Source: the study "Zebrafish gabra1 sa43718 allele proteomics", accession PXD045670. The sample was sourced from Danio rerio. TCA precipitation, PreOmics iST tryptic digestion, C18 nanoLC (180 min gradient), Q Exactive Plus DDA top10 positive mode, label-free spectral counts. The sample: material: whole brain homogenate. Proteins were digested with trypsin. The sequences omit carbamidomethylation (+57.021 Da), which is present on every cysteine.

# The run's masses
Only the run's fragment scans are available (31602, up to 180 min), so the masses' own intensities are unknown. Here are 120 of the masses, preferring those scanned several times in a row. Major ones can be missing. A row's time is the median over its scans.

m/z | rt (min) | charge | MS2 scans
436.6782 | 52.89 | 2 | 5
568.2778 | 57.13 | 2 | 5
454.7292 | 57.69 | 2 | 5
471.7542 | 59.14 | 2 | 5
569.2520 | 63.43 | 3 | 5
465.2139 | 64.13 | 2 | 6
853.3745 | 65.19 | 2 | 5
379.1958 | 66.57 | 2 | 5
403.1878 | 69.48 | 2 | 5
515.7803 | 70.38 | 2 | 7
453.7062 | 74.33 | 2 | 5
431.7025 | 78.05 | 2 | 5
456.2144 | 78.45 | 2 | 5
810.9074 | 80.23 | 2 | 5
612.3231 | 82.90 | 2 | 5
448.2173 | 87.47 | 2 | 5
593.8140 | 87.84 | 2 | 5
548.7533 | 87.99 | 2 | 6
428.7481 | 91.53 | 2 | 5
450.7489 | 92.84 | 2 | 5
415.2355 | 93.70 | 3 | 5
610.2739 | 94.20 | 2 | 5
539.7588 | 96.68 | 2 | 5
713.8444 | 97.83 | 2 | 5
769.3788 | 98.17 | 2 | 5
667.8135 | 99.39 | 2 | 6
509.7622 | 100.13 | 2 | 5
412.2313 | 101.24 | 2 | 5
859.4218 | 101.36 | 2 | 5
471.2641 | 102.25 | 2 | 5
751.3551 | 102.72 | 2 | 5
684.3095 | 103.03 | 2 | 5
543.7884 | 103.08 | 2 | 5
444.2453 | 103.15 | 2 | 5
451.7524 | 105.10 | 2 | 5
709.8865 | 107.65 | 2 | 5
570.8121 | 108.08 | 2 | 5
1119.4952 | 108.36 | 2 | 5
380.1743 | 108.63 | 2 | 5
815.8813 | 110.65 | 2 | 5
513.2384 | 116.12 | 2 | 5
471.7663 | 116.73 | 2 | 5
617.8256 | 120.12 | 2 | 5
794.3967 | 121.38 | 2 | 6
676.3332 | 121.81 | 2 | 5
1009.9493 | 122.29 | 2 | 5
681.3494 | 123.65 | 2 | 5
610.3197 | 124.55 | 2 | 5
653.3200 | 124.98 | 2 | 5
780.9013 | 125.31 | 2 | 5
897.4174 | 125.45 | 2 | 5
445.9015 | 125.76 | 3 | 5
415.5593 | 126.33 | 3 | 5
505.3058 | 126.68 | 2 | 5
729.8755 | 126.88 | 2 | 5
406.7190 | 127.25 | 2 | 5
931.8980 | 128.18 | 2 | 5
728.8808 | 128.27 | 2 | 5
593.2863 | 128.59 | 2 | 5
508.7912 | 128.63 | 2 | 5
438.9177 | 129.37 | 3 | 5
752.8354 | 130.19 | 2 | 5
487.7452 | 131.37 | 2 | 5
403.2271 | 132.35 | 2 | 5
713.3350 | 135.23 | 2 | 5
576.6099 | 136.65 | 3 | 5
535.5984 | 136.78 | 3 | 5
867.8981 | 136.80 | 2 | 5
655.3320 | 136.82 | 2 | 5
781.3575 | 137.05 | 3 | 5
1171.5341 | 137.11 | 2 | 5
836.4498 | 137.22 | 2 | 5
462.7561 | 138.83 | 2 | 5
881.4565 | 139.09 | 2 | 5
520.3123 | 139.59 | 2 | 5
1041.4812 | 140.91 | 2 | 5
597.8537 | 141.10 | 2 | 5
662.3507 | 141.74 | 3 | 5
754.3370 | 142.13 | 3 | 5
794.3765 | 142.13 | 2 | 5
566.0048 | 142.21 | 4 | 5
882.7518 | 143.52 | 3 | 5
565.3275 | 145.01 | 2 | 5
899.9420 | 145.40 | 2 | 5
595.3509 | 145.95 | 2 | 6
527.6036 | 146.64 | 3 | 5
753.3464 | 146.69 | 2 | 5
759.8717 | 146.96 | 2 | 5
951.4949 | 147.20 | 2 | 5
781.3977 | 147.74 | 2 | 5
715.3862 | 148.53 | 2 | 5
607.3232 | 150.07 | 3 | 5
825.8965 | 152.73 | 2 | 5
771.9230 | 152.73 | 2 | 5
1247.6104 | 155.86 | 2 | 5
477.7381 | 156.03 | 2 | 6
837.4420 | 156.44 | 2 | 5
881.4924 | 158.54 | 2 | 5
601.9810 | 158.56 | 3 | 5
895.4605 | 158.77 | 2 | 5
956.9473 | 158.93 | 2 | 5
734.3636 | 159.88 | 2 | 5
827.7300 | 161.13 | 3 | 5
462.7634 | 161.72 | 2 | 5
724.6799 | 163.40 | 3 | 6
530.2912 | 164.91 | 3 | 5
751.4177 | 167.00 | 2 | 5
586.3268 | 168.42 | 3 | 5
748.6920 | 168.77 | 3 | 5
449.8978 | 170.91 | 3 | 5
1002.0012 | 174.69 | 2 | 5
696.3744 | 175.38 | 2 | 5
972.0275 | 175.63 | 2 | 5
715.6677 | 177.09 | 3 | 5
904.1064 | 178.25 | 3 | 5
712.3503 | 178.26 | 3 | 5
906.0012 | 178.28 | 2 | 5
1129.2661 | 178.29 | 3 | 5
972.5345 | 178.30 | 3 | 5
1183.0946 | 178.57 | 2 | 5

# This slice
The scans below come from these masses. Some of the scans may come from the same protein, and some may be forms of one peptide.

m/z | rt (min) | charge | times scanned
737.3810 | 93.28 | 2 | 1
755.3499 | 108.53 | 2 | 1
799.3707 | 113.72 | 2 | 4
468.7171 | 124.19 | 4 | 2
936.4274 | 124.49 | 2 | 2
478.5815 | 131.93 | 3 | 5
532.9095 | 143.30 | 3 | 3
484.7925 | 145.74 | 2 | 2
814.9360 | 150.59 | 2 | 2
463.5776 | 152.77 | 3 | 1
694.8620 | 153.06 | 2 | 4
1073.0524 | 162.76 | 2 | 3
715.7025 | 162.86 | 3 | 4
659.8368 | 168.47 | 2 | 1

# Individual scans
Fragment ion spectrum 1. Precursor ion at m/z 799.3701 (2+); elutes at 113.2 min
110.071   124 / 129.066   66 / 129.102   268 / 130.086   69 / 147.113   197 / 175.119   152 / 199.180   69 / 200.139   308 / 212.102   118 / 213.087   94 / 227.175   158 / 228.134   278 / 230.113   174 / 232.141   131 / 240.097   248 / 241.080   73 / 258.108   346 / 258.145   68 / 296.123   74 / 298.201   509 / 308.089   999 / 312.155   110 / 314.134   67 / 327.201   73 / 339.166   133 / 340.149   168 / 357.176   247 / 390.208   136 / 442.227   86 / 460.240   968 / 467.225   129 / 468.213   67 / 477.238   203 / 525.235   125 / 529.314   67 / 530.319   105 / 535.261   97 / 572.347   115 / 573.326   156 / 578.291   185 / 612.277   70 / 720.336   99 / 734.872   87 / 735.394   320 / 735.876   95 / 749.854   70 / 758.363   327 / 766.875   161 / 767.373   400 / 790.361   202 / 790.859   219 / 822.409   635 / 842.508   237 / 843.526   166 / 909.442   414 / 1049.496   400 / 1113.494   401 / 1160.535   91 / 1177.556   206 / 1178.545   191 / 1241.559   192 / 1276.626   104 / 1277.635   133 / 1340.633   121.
Identified fragments: 175.119 [y1 +R], 232.141 [y2 +G], 390.208 [y4 +SA], 477.238 [y5 +S], 578.291 [y6 +T], 822.409 [y8 +PF], 909.442 [y9 +S], 1113.494 [y11 +GM[Oxidation]], 1241.559 [y12 +Q], 1340.633 [y13 +V], 258.108 [b2 +QE], 357.176 [b3 +V], 1049.496 [y11-CH4SO], 1177.556 [y12-CH4SO], 612.277 [y12-H2O++], 1276.626 [y13-CH4SO], 240.097 [b2-H2O], 241.080 [b2-NH3], 339.166 [b3-H2O], 340.149 [b3-NH3], 467.225 [b4-H2O], 468.213 [b4-NH3], 525.235 [b5-NH3], 230.113 [a2], 767.373 [prec-CH4SO++], 790.361 [prec-H2O++], 790.859 [prec-NH3++], 1277.635 [y13-CH4SO M+1]
Candidates: {"QEVQGM[Oxidation]SPFTSSAGR": "99%"}
Source protein: Metastasis-associated 1 family, member 2 (mta2, F1QLG2)

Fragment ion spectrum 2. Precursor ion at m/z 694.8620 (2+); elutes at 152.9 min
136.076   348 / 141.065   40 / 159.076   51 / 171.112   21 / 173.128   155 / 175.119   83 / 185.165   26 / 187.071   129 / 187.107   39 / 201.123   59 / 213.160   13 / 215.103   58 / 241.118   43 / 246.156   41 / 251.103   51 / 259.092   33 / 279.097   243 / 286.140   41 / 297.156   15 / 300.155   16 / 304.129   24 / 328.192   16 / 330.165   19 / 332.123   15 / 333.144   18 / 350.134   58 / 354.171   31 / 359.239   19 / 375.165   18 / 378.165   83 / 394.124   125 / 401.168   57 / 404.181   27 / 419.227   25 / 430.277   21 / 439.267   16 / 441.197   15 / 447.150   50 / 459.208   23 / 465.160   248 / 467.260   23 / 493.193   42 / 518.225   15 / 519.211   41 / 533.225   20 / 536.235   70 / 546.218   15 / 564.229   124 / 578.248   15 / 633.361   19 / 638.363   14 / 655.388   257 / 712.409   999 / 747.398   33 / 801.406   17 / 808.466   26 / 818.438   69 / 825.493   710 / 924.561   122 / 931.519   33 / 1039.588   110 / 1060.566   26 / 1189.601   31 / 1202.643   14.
Identified fragments: 175.119 [y1 +R], 246.156 [y2 +A], 359.239 [y3 +L], 430.277 [y4 +A], 655.388 [y6 +PQ], 712.409 [y7 +G], 825.493 [y8 +I], 924.561 [y9 +V], 1039.588 [y10 +D], 1202.643 [y11 +Y], 187.071 [b2 +AD], 350.134 [b3 +Y], 465.160 [b4 +D], 564.229 [b5 +V], 638.363 [y6-NH3], 808.466 [y8-NH3], 332.123 [b3-H2O], 447.150 [b4-H2O], 546.218 [b5-H2O], 159.076 [a2], 536.235 [a5], 171.112 [internal IG], 185.165 [internal VI-CO], 187.107 [internal DV-CO], 213.160 [internal VI], 215.103 [internal DV], 251.103 [internal DY-CO], 279.097 [internal DY], 297.156 [internal PQA], 378.165 [internal YDV], 394.124 [internal DYD], 493.193 [internal DYDV], 136.076 [imm. Y]
Candidates: {"ADYDVIGPQALAR": "99%"}
Source protein: Embryonic 1 beta-globin (hbbe1.3, O93548)
Probably mixed in: SIEELANTLNSAK (2+), giving 201.123 [b2], 330.165 [b3], 419.227 [y4], 459.208 [b4], 747.398 [y7], 818.438 [y8], 931.519 [y9], 1060.566 [y10], 1189.601 [y11]

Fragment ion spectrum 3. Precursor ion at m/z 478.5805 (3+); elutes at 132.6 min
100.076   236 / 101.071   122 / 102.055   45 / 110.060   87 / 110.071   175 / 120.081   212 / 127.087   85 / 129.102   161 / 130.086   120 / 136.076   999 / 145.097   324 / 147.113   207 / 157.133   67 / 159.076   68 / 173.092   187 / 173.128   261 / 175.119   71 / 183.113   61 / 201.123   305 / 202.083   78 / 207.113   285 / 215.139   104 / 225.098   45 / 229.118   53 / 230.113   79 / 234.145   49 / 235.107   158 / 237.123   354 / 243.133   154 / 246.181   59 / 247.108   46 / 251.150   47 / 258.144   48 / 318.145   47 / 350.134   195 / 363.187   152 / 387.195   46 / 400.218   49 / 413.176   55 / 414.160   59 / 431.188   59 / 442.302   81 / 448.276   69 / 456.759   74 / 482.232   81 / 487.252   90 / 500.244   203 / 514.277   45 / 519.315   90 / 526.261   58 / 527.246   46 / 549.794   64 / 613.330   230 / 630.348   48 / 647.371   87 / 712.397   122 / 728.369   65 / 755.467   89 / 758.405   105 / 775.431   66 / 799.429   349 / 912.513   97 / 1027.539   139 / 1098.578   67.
Identified fragments: 147.113 [y1 +K], 363.187 [y3 +SE], 500.244 [y4 +H], 613.330 [y5 +L], 712.397 [y6 +V], 799.429 [y7 +S], 400.218 [y7++], 912.513 [y8 +L], 456.759 [y8++], 1027.539 [y9 +D], 514.277 [y9++], 1098.578 [y10 +A], 549.794 [y10++], 173.092 [b2 +AT], 129.102 [y1-H2O], 130.086 [y1-NH3], 258.144 [y2-H2O], 482.232 [y4-H2O], 318.145 [b3-H2O], 145.097 [a2], 173.128 [internal LS-CO], 183.113 [internal LS-H2O], 201.123 [internal LS], 207.113 [internal YA-CO], 225.098 [internal HS], 229.118 [internal DL], 235.107 [internal YA], 251.150 [internal LH], 350.134 [internal YAD], 102.055 [imm. E], 110.071 [imm. H], 136.076 [imm. Y]
Candidates: {"ATYADLSVLHSEK": "99%"}
Source protein: Embryonic 1 beta-globin (hbbe1.3, O93548)

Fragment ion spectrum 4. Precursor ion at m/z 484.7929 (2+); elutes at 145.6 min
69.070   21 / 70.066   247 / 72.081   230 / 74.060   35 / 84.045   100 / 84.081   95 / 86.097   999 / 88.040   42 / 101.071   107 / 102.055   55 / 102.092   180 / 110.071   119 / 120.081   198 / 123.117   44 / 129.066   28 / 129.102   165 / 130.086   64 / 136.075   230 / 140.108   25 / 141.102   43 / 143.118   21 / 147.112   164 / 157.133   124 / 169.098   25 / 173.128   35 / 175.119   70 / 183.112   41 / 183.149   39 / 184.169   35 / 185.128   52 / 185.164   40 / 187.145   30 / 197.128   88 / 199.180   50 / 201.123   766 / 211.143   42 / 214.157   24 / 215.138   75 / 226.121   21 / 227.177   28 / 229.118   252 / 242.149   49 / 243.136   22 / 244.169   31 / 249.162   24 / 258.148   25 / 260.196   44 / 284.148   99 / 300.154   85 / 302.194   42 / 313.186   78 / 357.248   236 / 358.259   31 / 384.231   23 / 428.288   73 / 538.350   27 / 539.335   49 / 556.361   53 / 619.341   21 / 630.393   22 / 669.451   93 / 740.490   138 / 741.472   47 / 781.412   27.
Identified fragments: 147.112 [y1 +K], 260.196 [y2 +L], 357.248 [y3 +P], 428.288 [y4 +A], 229.118 [b2 +DL], 300.154 [b3 +A], 129.102 [y1-H2O], 130.086 [y1-NH3], 88.040 [a1], 201.123 [a2], 141.102 [internal AP-CO], 157.133 [internal LA-CO], 169.098 [internal AP], 183.149 [internal PL-CO], 185.128 [internal LA], 211.143 [internal PL], 242.149 [internal IQ], 313.186 [internal AIQ], 70.066 [imm. P], 84.045 [imm. Q-NH3], 84.081 [imm. K-NH3], 86.097 [imm. L/I], 101.071 [imm. Q]
Candidates: {"DLAIQAPLK": "99%"}
Source protein: Metastasis-associated 1 family, member 2 (mta2, F1QLG2)

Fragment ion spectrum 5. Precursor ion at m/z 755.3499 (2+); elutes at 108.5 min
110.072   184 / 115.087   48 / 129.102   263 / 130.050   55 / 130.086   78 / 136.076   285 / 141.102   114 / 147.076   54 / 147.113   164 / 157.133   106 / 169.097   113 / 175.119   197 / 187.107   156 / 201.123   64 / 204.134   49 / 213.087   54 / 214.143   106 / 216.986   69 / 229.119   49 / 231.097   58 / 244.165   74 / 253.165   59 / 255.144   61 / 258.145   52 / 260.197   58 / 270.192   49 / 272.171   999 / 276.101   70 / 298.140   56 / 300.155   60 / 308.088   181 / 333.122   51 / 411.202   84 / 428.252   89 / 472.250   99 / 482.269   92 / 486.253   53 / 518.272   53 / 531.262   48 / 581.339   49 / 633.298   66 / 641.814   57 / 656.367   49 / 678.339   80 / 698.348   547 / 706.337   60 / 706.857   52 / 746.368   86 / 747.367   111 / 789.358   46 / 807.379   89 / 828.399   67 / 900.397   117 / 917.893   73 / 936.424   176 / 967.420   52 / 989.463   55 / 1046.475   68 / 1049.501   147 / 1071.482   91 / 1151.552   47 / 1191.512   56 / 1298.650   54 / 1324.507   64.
Identified fragments: 175.119 [y1 +R], 678.339 [y6], 807.379 [y7 +E], 936.424 [y8 +E], 1049.501 [y9 +L], 333.122 [b3 +ANM[Oxidation]], 270.192 [y2-H2O]
Candidates: {"ANM[Oxidation]QLEESESSIR": "90%"}
Source protein: FYVE and coiled-coil domain-containing protein 1 (fyco1a, A0AC58IMH5)
Probably mixed in: APPRDYQENYQSDPEAEPR (3+), giving 169.097 [b2], 272.171 [y2], 472.250 [y4], 698.348 [y6], 828.399 [b7], 900.397 [y8], 1071.482 [b9]

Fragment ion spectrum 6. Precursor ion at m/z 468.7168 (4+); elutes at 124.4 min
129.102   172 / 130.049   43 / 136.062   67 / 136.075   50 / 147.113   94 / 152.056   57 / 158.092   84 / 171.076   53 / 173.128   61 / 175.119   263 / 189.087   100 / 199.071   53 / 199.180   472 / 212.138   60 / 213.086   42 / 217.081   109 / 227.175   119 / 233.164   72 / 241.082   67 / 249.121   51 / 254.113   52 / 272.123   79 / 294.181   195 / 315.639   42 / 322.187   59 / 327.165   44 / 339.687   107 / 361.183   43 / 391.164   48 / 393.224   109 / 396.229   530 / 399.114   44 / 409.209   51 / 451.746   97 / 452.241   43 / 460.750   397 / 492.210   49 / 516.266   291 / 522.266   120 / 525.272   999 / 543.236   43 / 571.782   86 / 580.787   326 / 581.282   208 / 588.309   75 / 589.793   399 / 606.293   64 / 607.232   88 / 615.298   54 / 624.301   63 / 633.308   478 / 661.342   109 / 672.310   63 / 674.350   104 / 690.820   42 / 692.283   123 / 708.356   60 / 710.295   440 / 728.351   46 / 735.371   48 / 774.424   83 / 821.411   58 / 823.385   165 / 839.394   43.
Identified fragments: 175.119 [y1 +R], 322.187 [y2 +F], 393.224 [y3 +A], 522.266 [y4 +E], 339.687 [y5++ +R], 396.229 [y6++ +I], 460.750 [y7++ +E], 525.272 [y8++ +E], 589.793 [y9++ +E], 633.308 [y10++ +S], 690.820 [y11++ +D], 391.164 [b3 +M[Oxidation]KD], 492.210 [b4 +T], 158.092 [y1-NH3], 661.342 [y5-NH3], 774.424 [y6-NH3], 451.746 [y7-H2O++], 452.241 [y7-NH3++], 516.266 [y8-H2O++], 580.787 [y9-H2O++], 581.282 [y9-NH3++], 624.301 [y10-H2O++], 212.138 [b2-CH4SO], 327.165 [b3-CH4SO], 543.236 [b5-CH4SO], 189.087 [internal DT-CO], 199.071 [internal DT-H2O], 217.081 [internal DT]
Candidates: {"M[Oxidation]KDTDSEEEIREAFR": "99%"}
Source protein: Calmodulin (calm1a, Q6PI52)

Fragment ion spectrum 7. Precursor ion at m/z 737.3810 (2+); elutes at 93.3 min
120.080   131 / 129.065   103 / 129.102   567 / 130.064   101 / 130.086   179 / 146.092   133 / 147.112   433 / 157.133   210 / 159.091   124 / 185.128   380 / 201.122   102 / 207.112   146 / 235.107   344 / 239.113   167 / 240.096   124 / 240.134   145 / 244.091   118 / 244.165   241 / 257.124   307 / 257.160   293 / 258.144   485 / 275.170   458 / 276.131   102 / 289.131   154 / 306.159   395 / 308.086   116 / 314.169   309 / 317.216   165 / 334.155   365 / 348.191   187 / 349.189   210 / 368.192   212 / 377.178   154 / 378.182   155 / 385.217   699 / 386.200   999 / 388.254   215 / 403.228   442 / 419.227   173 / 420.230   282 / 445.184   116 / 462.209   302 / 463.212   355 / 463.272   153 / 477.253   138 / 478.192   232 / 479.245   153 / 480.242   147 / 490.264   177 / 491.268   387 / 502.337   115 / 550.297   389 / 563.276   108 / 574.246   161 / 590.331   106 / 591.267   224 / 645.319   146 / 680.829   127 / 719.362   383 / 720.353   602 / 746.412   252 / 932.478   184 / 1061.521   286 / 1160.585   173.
Identified fragments: 147.112 [y1 +K], 746.412 [y6], 932.478 [y8 +AD], 1061.521 [y9 +E], 1160.585 [y10 +V], 645.319 [y11++ +E], 680.829 [y12++ +A], 185.128 [b2 +LA], 314.169 [b3 +E], 129.102 [y1-H2O], 130.086 [y1-NH3], 258.144 [y2-H2O], 386.200 [y3-H2O], 157.133 [a2]
Candidates: {"LAEVEADSRVQEK": "95%"}
Source protein: Metastasis-associated 1 family, member 2 (mta2, F1QLG2)

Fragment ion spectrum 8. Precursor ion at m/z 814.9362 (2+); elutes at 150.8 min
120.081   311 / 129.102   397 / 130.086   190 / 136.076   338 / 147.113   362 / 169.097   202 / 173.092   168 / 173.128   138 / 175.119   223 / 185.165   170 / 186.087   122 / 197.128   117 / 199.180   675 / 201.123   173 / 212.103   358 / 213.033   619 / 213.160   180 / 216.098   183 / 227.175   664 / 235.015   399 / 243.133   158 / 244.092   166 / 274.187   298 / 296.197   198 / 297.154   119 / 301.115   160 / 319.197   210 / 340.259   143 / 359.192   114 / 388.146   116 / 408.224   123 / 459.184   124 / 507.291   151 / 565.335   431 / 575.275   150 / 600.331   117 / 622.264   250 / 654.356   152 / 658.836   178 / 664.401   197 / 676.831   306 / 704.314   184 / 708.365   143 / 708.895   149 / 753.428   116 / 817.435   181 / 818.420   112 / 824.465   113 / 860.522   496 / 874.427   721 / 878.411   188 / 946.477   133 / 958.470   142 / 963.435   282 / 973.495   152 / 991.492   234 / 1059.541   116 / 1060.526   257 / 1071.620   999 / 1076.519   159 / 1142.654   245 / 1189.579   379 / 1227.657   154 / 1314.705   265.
Identified fragments: 147.113 [y1 +K], 319.197 [y3 +AT], 565.335 [y5 +FV], 664.401 [y6 +V], 860.522 [y8 +PV], 1071.620 [y10 +PN], 1142.654 [y11 +A], 1314.705 [y13 +GD], 129.102 [y1-H2O], 130.086 [y1-NH3], 169.097 [b2-H2O], 297.154 [b3-H2O], 244.092 [internal GDA], 296.197 [internal PVV], 301.115 [internal QGD], 388.146 [internal SQGD], 408.224 [internal PNPV], 507.291 [internal PNPVV], 654.356 [internal PNPVVF], 120.081 [imm. F]
Candidates: {"VSQGDAPNPVVFVATK": "99%"}
Source protein: Metastasis-associated 1 family, member 2 (mta2, F1QLG2)

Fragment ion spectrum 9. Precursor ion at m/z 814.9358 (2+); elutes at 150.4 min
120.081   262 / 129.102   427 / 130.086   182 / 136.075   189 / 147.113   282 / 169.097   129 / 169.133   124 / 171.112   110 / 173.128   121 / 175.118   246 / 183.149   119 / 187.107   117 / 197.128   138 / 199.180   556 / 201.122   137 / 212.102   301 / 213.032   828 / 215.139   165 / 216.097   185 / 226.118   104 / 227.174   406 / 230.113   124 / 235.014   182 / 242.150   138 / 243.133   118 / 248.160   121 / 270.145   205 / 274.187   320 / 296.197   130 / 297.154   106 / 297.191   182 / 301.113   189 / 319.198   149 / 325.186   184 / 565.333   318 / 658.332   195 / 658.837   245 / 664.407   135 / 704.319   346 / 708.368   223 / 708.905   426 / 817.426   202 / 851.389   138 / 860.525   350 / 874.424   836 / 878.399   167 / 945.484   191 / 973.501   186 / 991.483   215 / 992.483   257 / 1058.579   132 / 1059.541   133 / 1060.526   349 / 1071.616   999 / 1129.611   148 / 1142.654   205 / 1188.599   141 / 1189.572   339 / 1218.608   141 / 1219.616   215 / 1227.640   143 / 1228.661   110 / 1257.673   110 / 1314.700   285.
The same precursor as scan 8 and at about the same time. Shared peaks include scan 8's y1, y3, y5, y6, y8, y10, y11 and y13.
Identified fragments: 147.113 [y1 +K], 248.160 [y2 +T], 319.198 [y3 +A], 565.333 [y5 +FV], 664.407 [y6 +V], 860.525 [y8 +PV], 1071.616 [y10 +PN], 1142.654 [y11 +A], 1257.673 [y12 +D], 1314.700 [y13 +G], 187.107 [b2 +VS], 129.102 [y1-H2O], 130.086 [y1-NH3], 169.097 [b2-H2O], 297.154 [b3-H2O], 296.197 [internal PVV], 301.113 [internal QGD], 120.081 [imm. F]
Candidates: {"VSQGDAPNPVVFVATK": "99%"}
Source protein: Metastasis-associated 1 family, member 2 (mta2, F1QLG2)

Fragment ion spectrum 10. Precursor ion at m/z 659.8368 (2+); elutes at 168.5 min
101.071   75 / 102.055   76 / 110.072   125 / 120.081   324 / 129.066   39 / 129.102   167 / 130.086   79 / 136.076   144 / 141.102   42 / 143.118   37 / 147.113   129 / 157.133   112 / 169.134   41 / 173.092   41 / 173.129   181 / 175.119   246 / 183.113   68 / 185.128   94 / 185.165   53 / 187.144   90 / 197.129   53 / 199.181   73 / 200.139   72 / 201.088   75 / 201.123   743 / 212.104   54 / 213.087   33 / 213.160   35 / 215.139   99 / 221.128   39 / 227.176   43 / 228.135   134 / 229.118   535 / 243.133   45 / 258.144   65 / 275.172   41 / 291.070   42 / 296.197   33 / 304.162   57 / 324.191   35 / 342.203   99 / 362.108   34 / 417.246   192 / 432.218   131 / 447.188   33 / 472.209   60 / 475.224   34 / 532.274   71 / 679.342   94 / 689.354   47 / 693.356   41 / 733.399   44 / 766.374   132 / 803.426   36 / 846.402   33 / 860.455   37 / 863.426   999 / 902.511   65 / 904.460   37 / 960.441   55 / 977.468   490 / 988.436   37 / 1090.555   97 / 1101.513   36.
Identified fragments: 175.119 [y1 +R], 304.162 [y2 +E], 417.246 [y3 +L], 532.274 [y4 +D], 679.342 [y5 +F], 766.374 [y6 +S], 863.426 [y7 +P], 432.218 [y7++], 977.468 [y8 +N], 1090.555 [y9 +I], 229.118 [b2 +DL], 342.203 [b3 +I], 846.402 [y7-NH3], 960.441 [y8-NH3], 324.191 [b3-H2O], 201.123 [a2], 199.181 [internal LI-CO], 200.139 [internal IN-CO], 212.104 [internal NP], 215.139 [internal LE-CO], 227.176 [internal LI], 228.135 [internal IN], 243.133 [internal LE], 447.188 [internal PSFD], 102.055 [imm. E], 120.081 [imm. F]
Candidates: {"DLINPSFDLER": "99%"}
Source protein: 40S ribosomal protein S27 (rps27l, Q24JV7)

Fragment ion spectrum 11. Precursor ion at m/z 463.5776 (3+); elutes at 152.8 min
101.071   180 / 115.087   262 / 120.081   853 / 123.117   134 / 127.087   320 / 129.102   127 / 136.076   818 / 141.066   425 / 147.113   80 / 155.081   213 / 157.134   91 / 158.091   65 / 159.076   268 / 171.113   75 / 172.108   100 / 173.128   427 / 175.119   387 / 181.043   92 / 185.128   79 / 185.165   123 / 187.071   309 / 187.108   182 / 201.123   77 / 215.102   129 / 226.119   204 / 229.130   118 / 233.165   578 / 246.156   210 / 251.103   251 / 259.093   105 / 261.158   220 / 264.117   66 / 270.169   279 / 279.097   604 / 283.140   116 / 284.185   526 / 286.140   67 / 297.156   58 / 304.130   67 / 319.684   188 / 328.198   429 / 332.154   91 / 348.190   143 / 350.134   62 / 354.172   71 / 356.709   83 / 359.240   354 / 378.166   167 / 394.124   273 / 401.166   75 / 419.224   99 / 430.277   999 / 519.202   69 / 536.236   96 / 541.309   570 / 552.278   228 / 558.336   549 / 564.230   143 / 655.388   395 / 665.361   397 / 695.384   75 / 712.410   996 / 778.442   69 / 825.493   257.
The same neutral mass as scan 2, in a different charge state and at about the same time. Shared peaks include scan 2's b5, y1, y2, y3, y4, y6, y7 and y8.
Identified fragments: 175.119 [y1 +R], 246.156 [y2 +A], 359.240 [y3 +L], 430.277 [y4 +A], 558.336 [y5 +Q], 655.388 [y6 +P], 328.198 [y6++], 712.410 [y7 +G], 356.709 [y7++], 825.493 [y8 +I], 187.071 [b2 +AD], 350.134 [b3 +Y], 564.230 [b5 +DV], 158.091 [y1-NH3], 229.130 [y2-NH3], 541.309 [y5-NH3], 319.684 [y6-NH3++], 695.384 [y7-NH3], 159.076 [a2], 536.236 [a5], 127.087 [internal GP-CO], 155.081 [internal GP], 157.134 [internal AL-CO], 171.113 [internal IG], 185.128 [internal AL], 187.108 [internal DV-CO], 215.102 [internal DV], 226.119 [internal PQ], 251.103 [internal DY-CO], 279.097 [internal DY], 283.140 [internal GPQ], 297.156 [internal PQA], 378.166 [internal YDV], 394.124 [internal DYD], 101.071 [imm. Q], 136.076 [imm. Y]
Candidates: {"ADYDVIGPQALAR": "99%"}
Source protein: Embryonic 1 beta-globin (hbbe1.3, O93548)

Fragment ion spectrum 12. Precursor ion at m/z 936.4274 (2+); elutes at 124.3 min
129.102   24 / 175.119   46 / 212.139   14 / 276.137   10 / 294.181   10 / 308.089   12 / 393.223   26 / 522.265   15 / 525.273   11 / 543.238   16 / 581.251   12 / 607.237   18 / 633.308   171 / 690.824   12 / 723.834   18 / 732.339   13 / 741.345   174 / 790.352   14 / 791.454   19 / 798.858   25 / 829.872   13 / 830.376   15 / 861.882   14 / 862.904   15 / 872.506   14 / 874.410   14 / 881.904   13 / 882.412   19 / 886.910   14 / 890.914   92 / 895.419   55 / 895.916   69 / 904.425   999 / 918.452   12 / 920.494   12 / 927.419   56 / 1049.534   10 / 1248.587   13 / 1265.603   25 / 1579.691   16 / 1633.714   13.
The same neutral mass as scan 6, in a different charge state and at about the same time. The peaks in common include scan 6's y1, y3, y4, y8++, y10++ and y11++.
Identified fragments: 175.119 [y1 +R], 393.223 [y3 +AF], 522.265 [y4 +E], 791.454 [y6 +IR], 920.494 [y7 +E], 1049.534 [y8 +E], 525.273 [y8++], 1265.603 [y10 +SE], 633.308 [y10++], 690.824 [y11++ +D], 741.345 [y12++ +T], 798.858 [y13++ +D], 862.904 [y14++ +K], 276.137 [b2 +M[Oxidation]K], 607.237 [b5 +DTD], 1248.587 [y10-NH3], 732.339 [y12-H2O++], 1579.691 [y13-NH3], 790.352 [y13-NH3++], 212.139 [b2-CH4SO], 543.238 [b5-CH4SO], 904.425 [prec-CH4SO++], 927.419 [prec-H2O++]
Candidates: {"M[Oxidation]KDTDSEEEIREAFR": "99%"}
Source protein: Calmodulin (calm1a, Q6PI52)

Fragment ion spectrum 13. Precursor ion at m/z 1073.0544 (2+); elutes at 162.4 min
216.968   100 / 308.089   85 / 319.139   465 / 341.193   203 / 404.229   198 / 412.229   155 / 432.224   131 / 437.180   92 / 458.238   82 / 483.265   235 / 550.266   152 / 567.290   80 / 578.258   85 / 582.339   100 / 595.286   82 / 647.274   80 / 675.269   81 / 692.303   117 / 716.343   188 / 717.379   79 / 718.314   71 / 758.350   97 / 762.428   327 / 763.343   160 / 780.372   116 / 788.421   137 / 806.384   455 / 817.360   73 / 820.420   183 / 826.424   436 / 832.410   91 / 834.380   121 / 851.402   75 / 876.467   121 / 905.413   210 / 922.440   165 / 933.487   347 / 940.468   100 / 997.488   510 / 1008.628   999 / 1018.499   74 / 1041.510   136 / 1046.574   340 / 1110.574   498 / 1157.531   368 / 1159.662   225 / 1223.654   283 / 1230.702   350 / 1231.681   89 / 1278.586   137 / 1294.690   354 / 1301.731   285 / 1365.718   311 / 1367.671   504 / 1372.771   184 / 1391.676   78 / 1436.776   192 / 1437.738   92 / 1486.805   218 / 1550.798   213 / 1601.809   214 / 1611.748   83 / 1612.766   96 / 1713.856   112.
Identified fragments: 341.193 [y3 +HGK], 412.229 [y4 +A], 483.265 [y5 +A], 582.339 [y6 +V], 826.424 [y8 +PM[Oxidation]], 940.468 [y9 +N], 997.488 [y10 +G], 1110.574 [y11 +L], 1223.654 [y12 +I], 1294.690 [y13 +A], 1365.718 [y14 +A], 1436.776 [y15 +A], 1550.798 [y16 +N], 1713.856 [y17 +Y], 319.139 [b3 +FGN], 432.224 [b4 +L], 595.286 [b5 +Y], 780.372 [b7 +NA], 851.402 [b8 +A], 922.440 [b9 +A], 762.428 [y8-CH4SO], 876.467 [y9-CH4SO], 933.487 [y10-CH4SO], 1046.574 [y11-CH4SO], 1159.662 [y12-CH4SO], 1301.731 [y14-CH4SO], 1372.771 [y15-CH4SO], 1486.805 [y16-CH4SO], 578.258 [b5-NH3], 692.303 [b6-NH3], 763.343 [b7-NH3], 834.380 [b8-NH3], 905.413 [b9-NH3], 1018.499 [b10-NH3], 404.229 [a4], 567.290 [a5]
Candidates: {"FGNLYNAAAILGNPM[Oxidation]VAAHGK": "99%"}
Source protein: Embryonic 1 beta-globin (hbbe1.3, O93548)

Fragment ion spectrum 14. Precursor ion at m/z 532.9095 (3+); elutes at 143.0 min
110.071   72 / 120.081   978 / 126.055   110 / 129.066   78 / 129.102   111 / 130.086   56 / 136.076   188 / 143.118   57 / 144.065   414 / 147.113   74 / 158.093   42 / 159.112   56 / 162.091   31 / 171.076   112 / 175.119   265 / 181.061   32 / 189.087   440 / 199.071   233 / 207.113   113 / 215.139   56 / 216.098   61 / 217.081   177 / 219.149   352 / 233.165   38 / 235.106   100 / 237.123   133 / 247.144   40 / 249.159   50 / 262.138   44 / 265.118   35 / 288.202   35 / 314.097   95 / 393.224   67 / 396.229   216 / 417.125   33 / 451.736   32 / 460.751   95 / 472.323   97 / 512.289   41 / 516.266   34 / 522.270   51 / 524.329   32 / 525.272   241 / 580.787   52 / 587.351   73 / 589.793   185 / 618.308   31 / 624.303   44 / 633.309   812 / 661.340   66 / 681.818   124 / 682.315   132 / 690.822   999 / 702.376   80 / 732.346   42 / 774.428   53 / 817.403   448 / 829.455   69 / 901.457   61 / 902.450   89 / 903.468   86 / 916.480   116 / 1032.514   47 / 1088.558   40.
Relative to scan 6, the neutral mass is about 275.13 Da lighter. Recurring here: that scan's y3, y4, y6++, y7++, y8++, y9++, y10++ and y11++. Moved by the same mass: scan 6's b4 to 217.081 (b2 here).
Identified fragments: 175.119 [y1 +R], 393.224 [y3 +AF], 522.270 [y4 +E], 396.229 [y6++ +IR], 460.751 [y7++ +E], 525.272 [y8++ +E], 589.793 [y9++ +E], 633.309 [y10++ +S], 690.822 [y11++ +D], 217.081 [b2 +DT], 158.093 [y1-NH3], 661.340 [y5-NH3], 774.428 [y6-NH3], 903.468 [y7-NH3], 1032.514 [y8-NH3], 516.266 [y8-H2O++], 580.787 [y9-H2O++], 624.303 [y10-H2O++], 681.818 [y11-H2O++], 682.315 [y11-NH3++], 732.346 [y12-H2O++], 199.071 [b2-H2O], 314.097 [b3-H2O], 189.087 [a2], 120.081 [imm. F]
Candidates: {"DTDSEEEIREAFR": "99%"}
Source protein: Calmodulin (calm1a, Q6PI52)

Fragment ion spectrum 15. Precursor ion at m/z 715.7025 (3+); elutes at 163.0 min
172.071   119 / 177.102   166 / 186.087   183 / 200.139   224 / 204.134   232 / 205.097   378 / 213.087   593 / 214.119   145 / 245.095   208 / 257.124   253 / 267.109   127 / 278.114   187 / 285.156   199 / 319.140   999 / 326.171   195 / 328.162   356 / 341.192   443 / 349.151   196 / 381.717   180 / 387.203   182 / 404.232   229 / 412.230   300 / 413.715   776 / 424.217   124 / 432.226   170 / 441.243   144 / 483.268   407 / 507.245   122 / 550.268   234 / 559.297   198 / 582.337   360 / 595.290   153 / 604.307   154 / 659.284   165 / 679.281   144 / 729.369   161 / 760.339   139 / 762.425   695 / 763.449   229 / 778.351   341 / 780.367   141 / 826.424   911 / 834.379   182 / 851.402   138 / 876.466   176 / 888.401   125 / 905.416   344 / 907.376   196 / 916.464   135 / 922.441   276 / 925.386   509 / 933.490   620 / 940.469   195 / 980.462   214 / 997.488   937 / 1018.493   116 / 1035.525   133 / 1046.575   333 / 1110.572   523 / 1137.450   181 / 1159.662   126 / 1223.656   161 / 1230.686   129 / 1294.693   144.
The same neutral mass as scan 13, in a different charge state. The peaks in common include that scan's y5, y6, y8, y9, y10, y11, y12 and y13.
Identified fragments: 204.134 [y2 +GK], 341.192 [y3 +H], 412.230 [y4 +A], 483.268 [y5 +A], 582.337 [y6 +V], 729.369 [y7 +M[Oxidation]], 826.424 [y8 +P], 413.715 [y8++], 940.469 [y9 +N], 997.488 [y10 +G], 1110.572 [y11 +L], 1223.656 [y12 +I], 1294.693 [y13 +A], 205.097 [b2 +FG], 319.140 [b3 +N], 432.226 [b4 +L], 595.290 [b5 +Y], 780.367 [b7 +NA], 851.402 [b8 +A], 922.441 [b9 +A], 1035.525 [b10 +I], 762.425 [y8-CH4SO], 381.717 [y8-CH4SO++], 876.466 [y9-CH4SO], 933.490 [y10-CH4SO], 980.462 [y10-NH3], 1046.575 [y11-CH4SO], 1159.662 [y12-CH4SO], 834.379 [b8-NH3], 905.416 [b9-NH3], 1018.493 [b10-NH3], 177.102 [a2], 404.232 [a4], 172.071 [internal GN], 186.087 [internal NA], 214.119 [internal AAA], 245.095 [internal PM[Oxidation]], 257.124 [internal NAA], 278.114 [internal YN], 285.156 [internal GNL], 328.162 [internal NAAA], 349.151 [internal YNA]
Candidates: {"FGNLYNAAAILGNPM[Oxidation]VAAHGK": "99%"}
Source protein: Embryonic 1 beta-globin (hbbe1.3, O93548)

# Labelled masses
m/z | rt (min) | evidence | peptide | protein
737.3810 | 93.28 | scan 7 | LAEVEADSRVQEK | mta2
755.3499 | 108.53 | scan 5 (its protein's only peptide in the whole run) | ANM[Oxidation]QLEESESSIR | fyco1a (rests on one peptide)
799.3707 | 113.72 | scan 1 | QEVQGM[Oxidation]SPFTSSAGR | mta2
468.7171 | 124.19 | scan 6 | M[Oxidation]KDTDSEEEIREAFR | calm1a
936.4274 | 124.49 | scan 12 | M[Oxidation]KDTDSEEEIREAFR | calm1a
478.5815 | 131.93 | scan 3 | ATYADLSVLHSEK | hbbe1.3
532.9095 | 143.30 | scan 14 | DTDSEEEIREAFR | calm1a
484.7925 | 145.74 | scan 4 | DLAIQAPLK | mta2
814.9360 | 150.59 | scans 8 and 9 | VSQGDAPNPVVFVATK | mta2
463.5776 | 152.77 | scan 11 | ADYDVIGPQALAR | hbbe1.3
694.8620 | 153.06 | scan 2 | ADYDVIGPQALAR | hbbe1.3
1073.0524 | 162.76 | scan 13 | FGNLYNAAAILGNPM[Oxidation]VAAHGK | hbbe1.3
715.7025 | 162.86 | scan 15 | FGNLYNAAAILGNPM[Oxidation]VAAHGK | hbbe1.3
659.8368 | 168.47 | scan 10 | DLINPSFDLER | rps27l

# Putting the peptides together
- Scans 1, 4, 7, 8 and 9: 4 peptides of Metastasis-associated 1 family, member 2 (mta2, F1QLG2). These scans cover residues 161-173, 430-444, 524-532 and 595-610 of its 663 residues.
- Scans 2, 3, 11, 13 and 15: 3 peptides of Embryonic 1 beta-globin (hbbe1.3, O93548). These scans cover residues 19-31, 46-66 and 84-96 of its 147 residues.
- Scans 6, 12 and 14: 2 peptides of Calmodulin (calm1a, Q6PI52). These scans cover residues 77-91 of its 149 residues.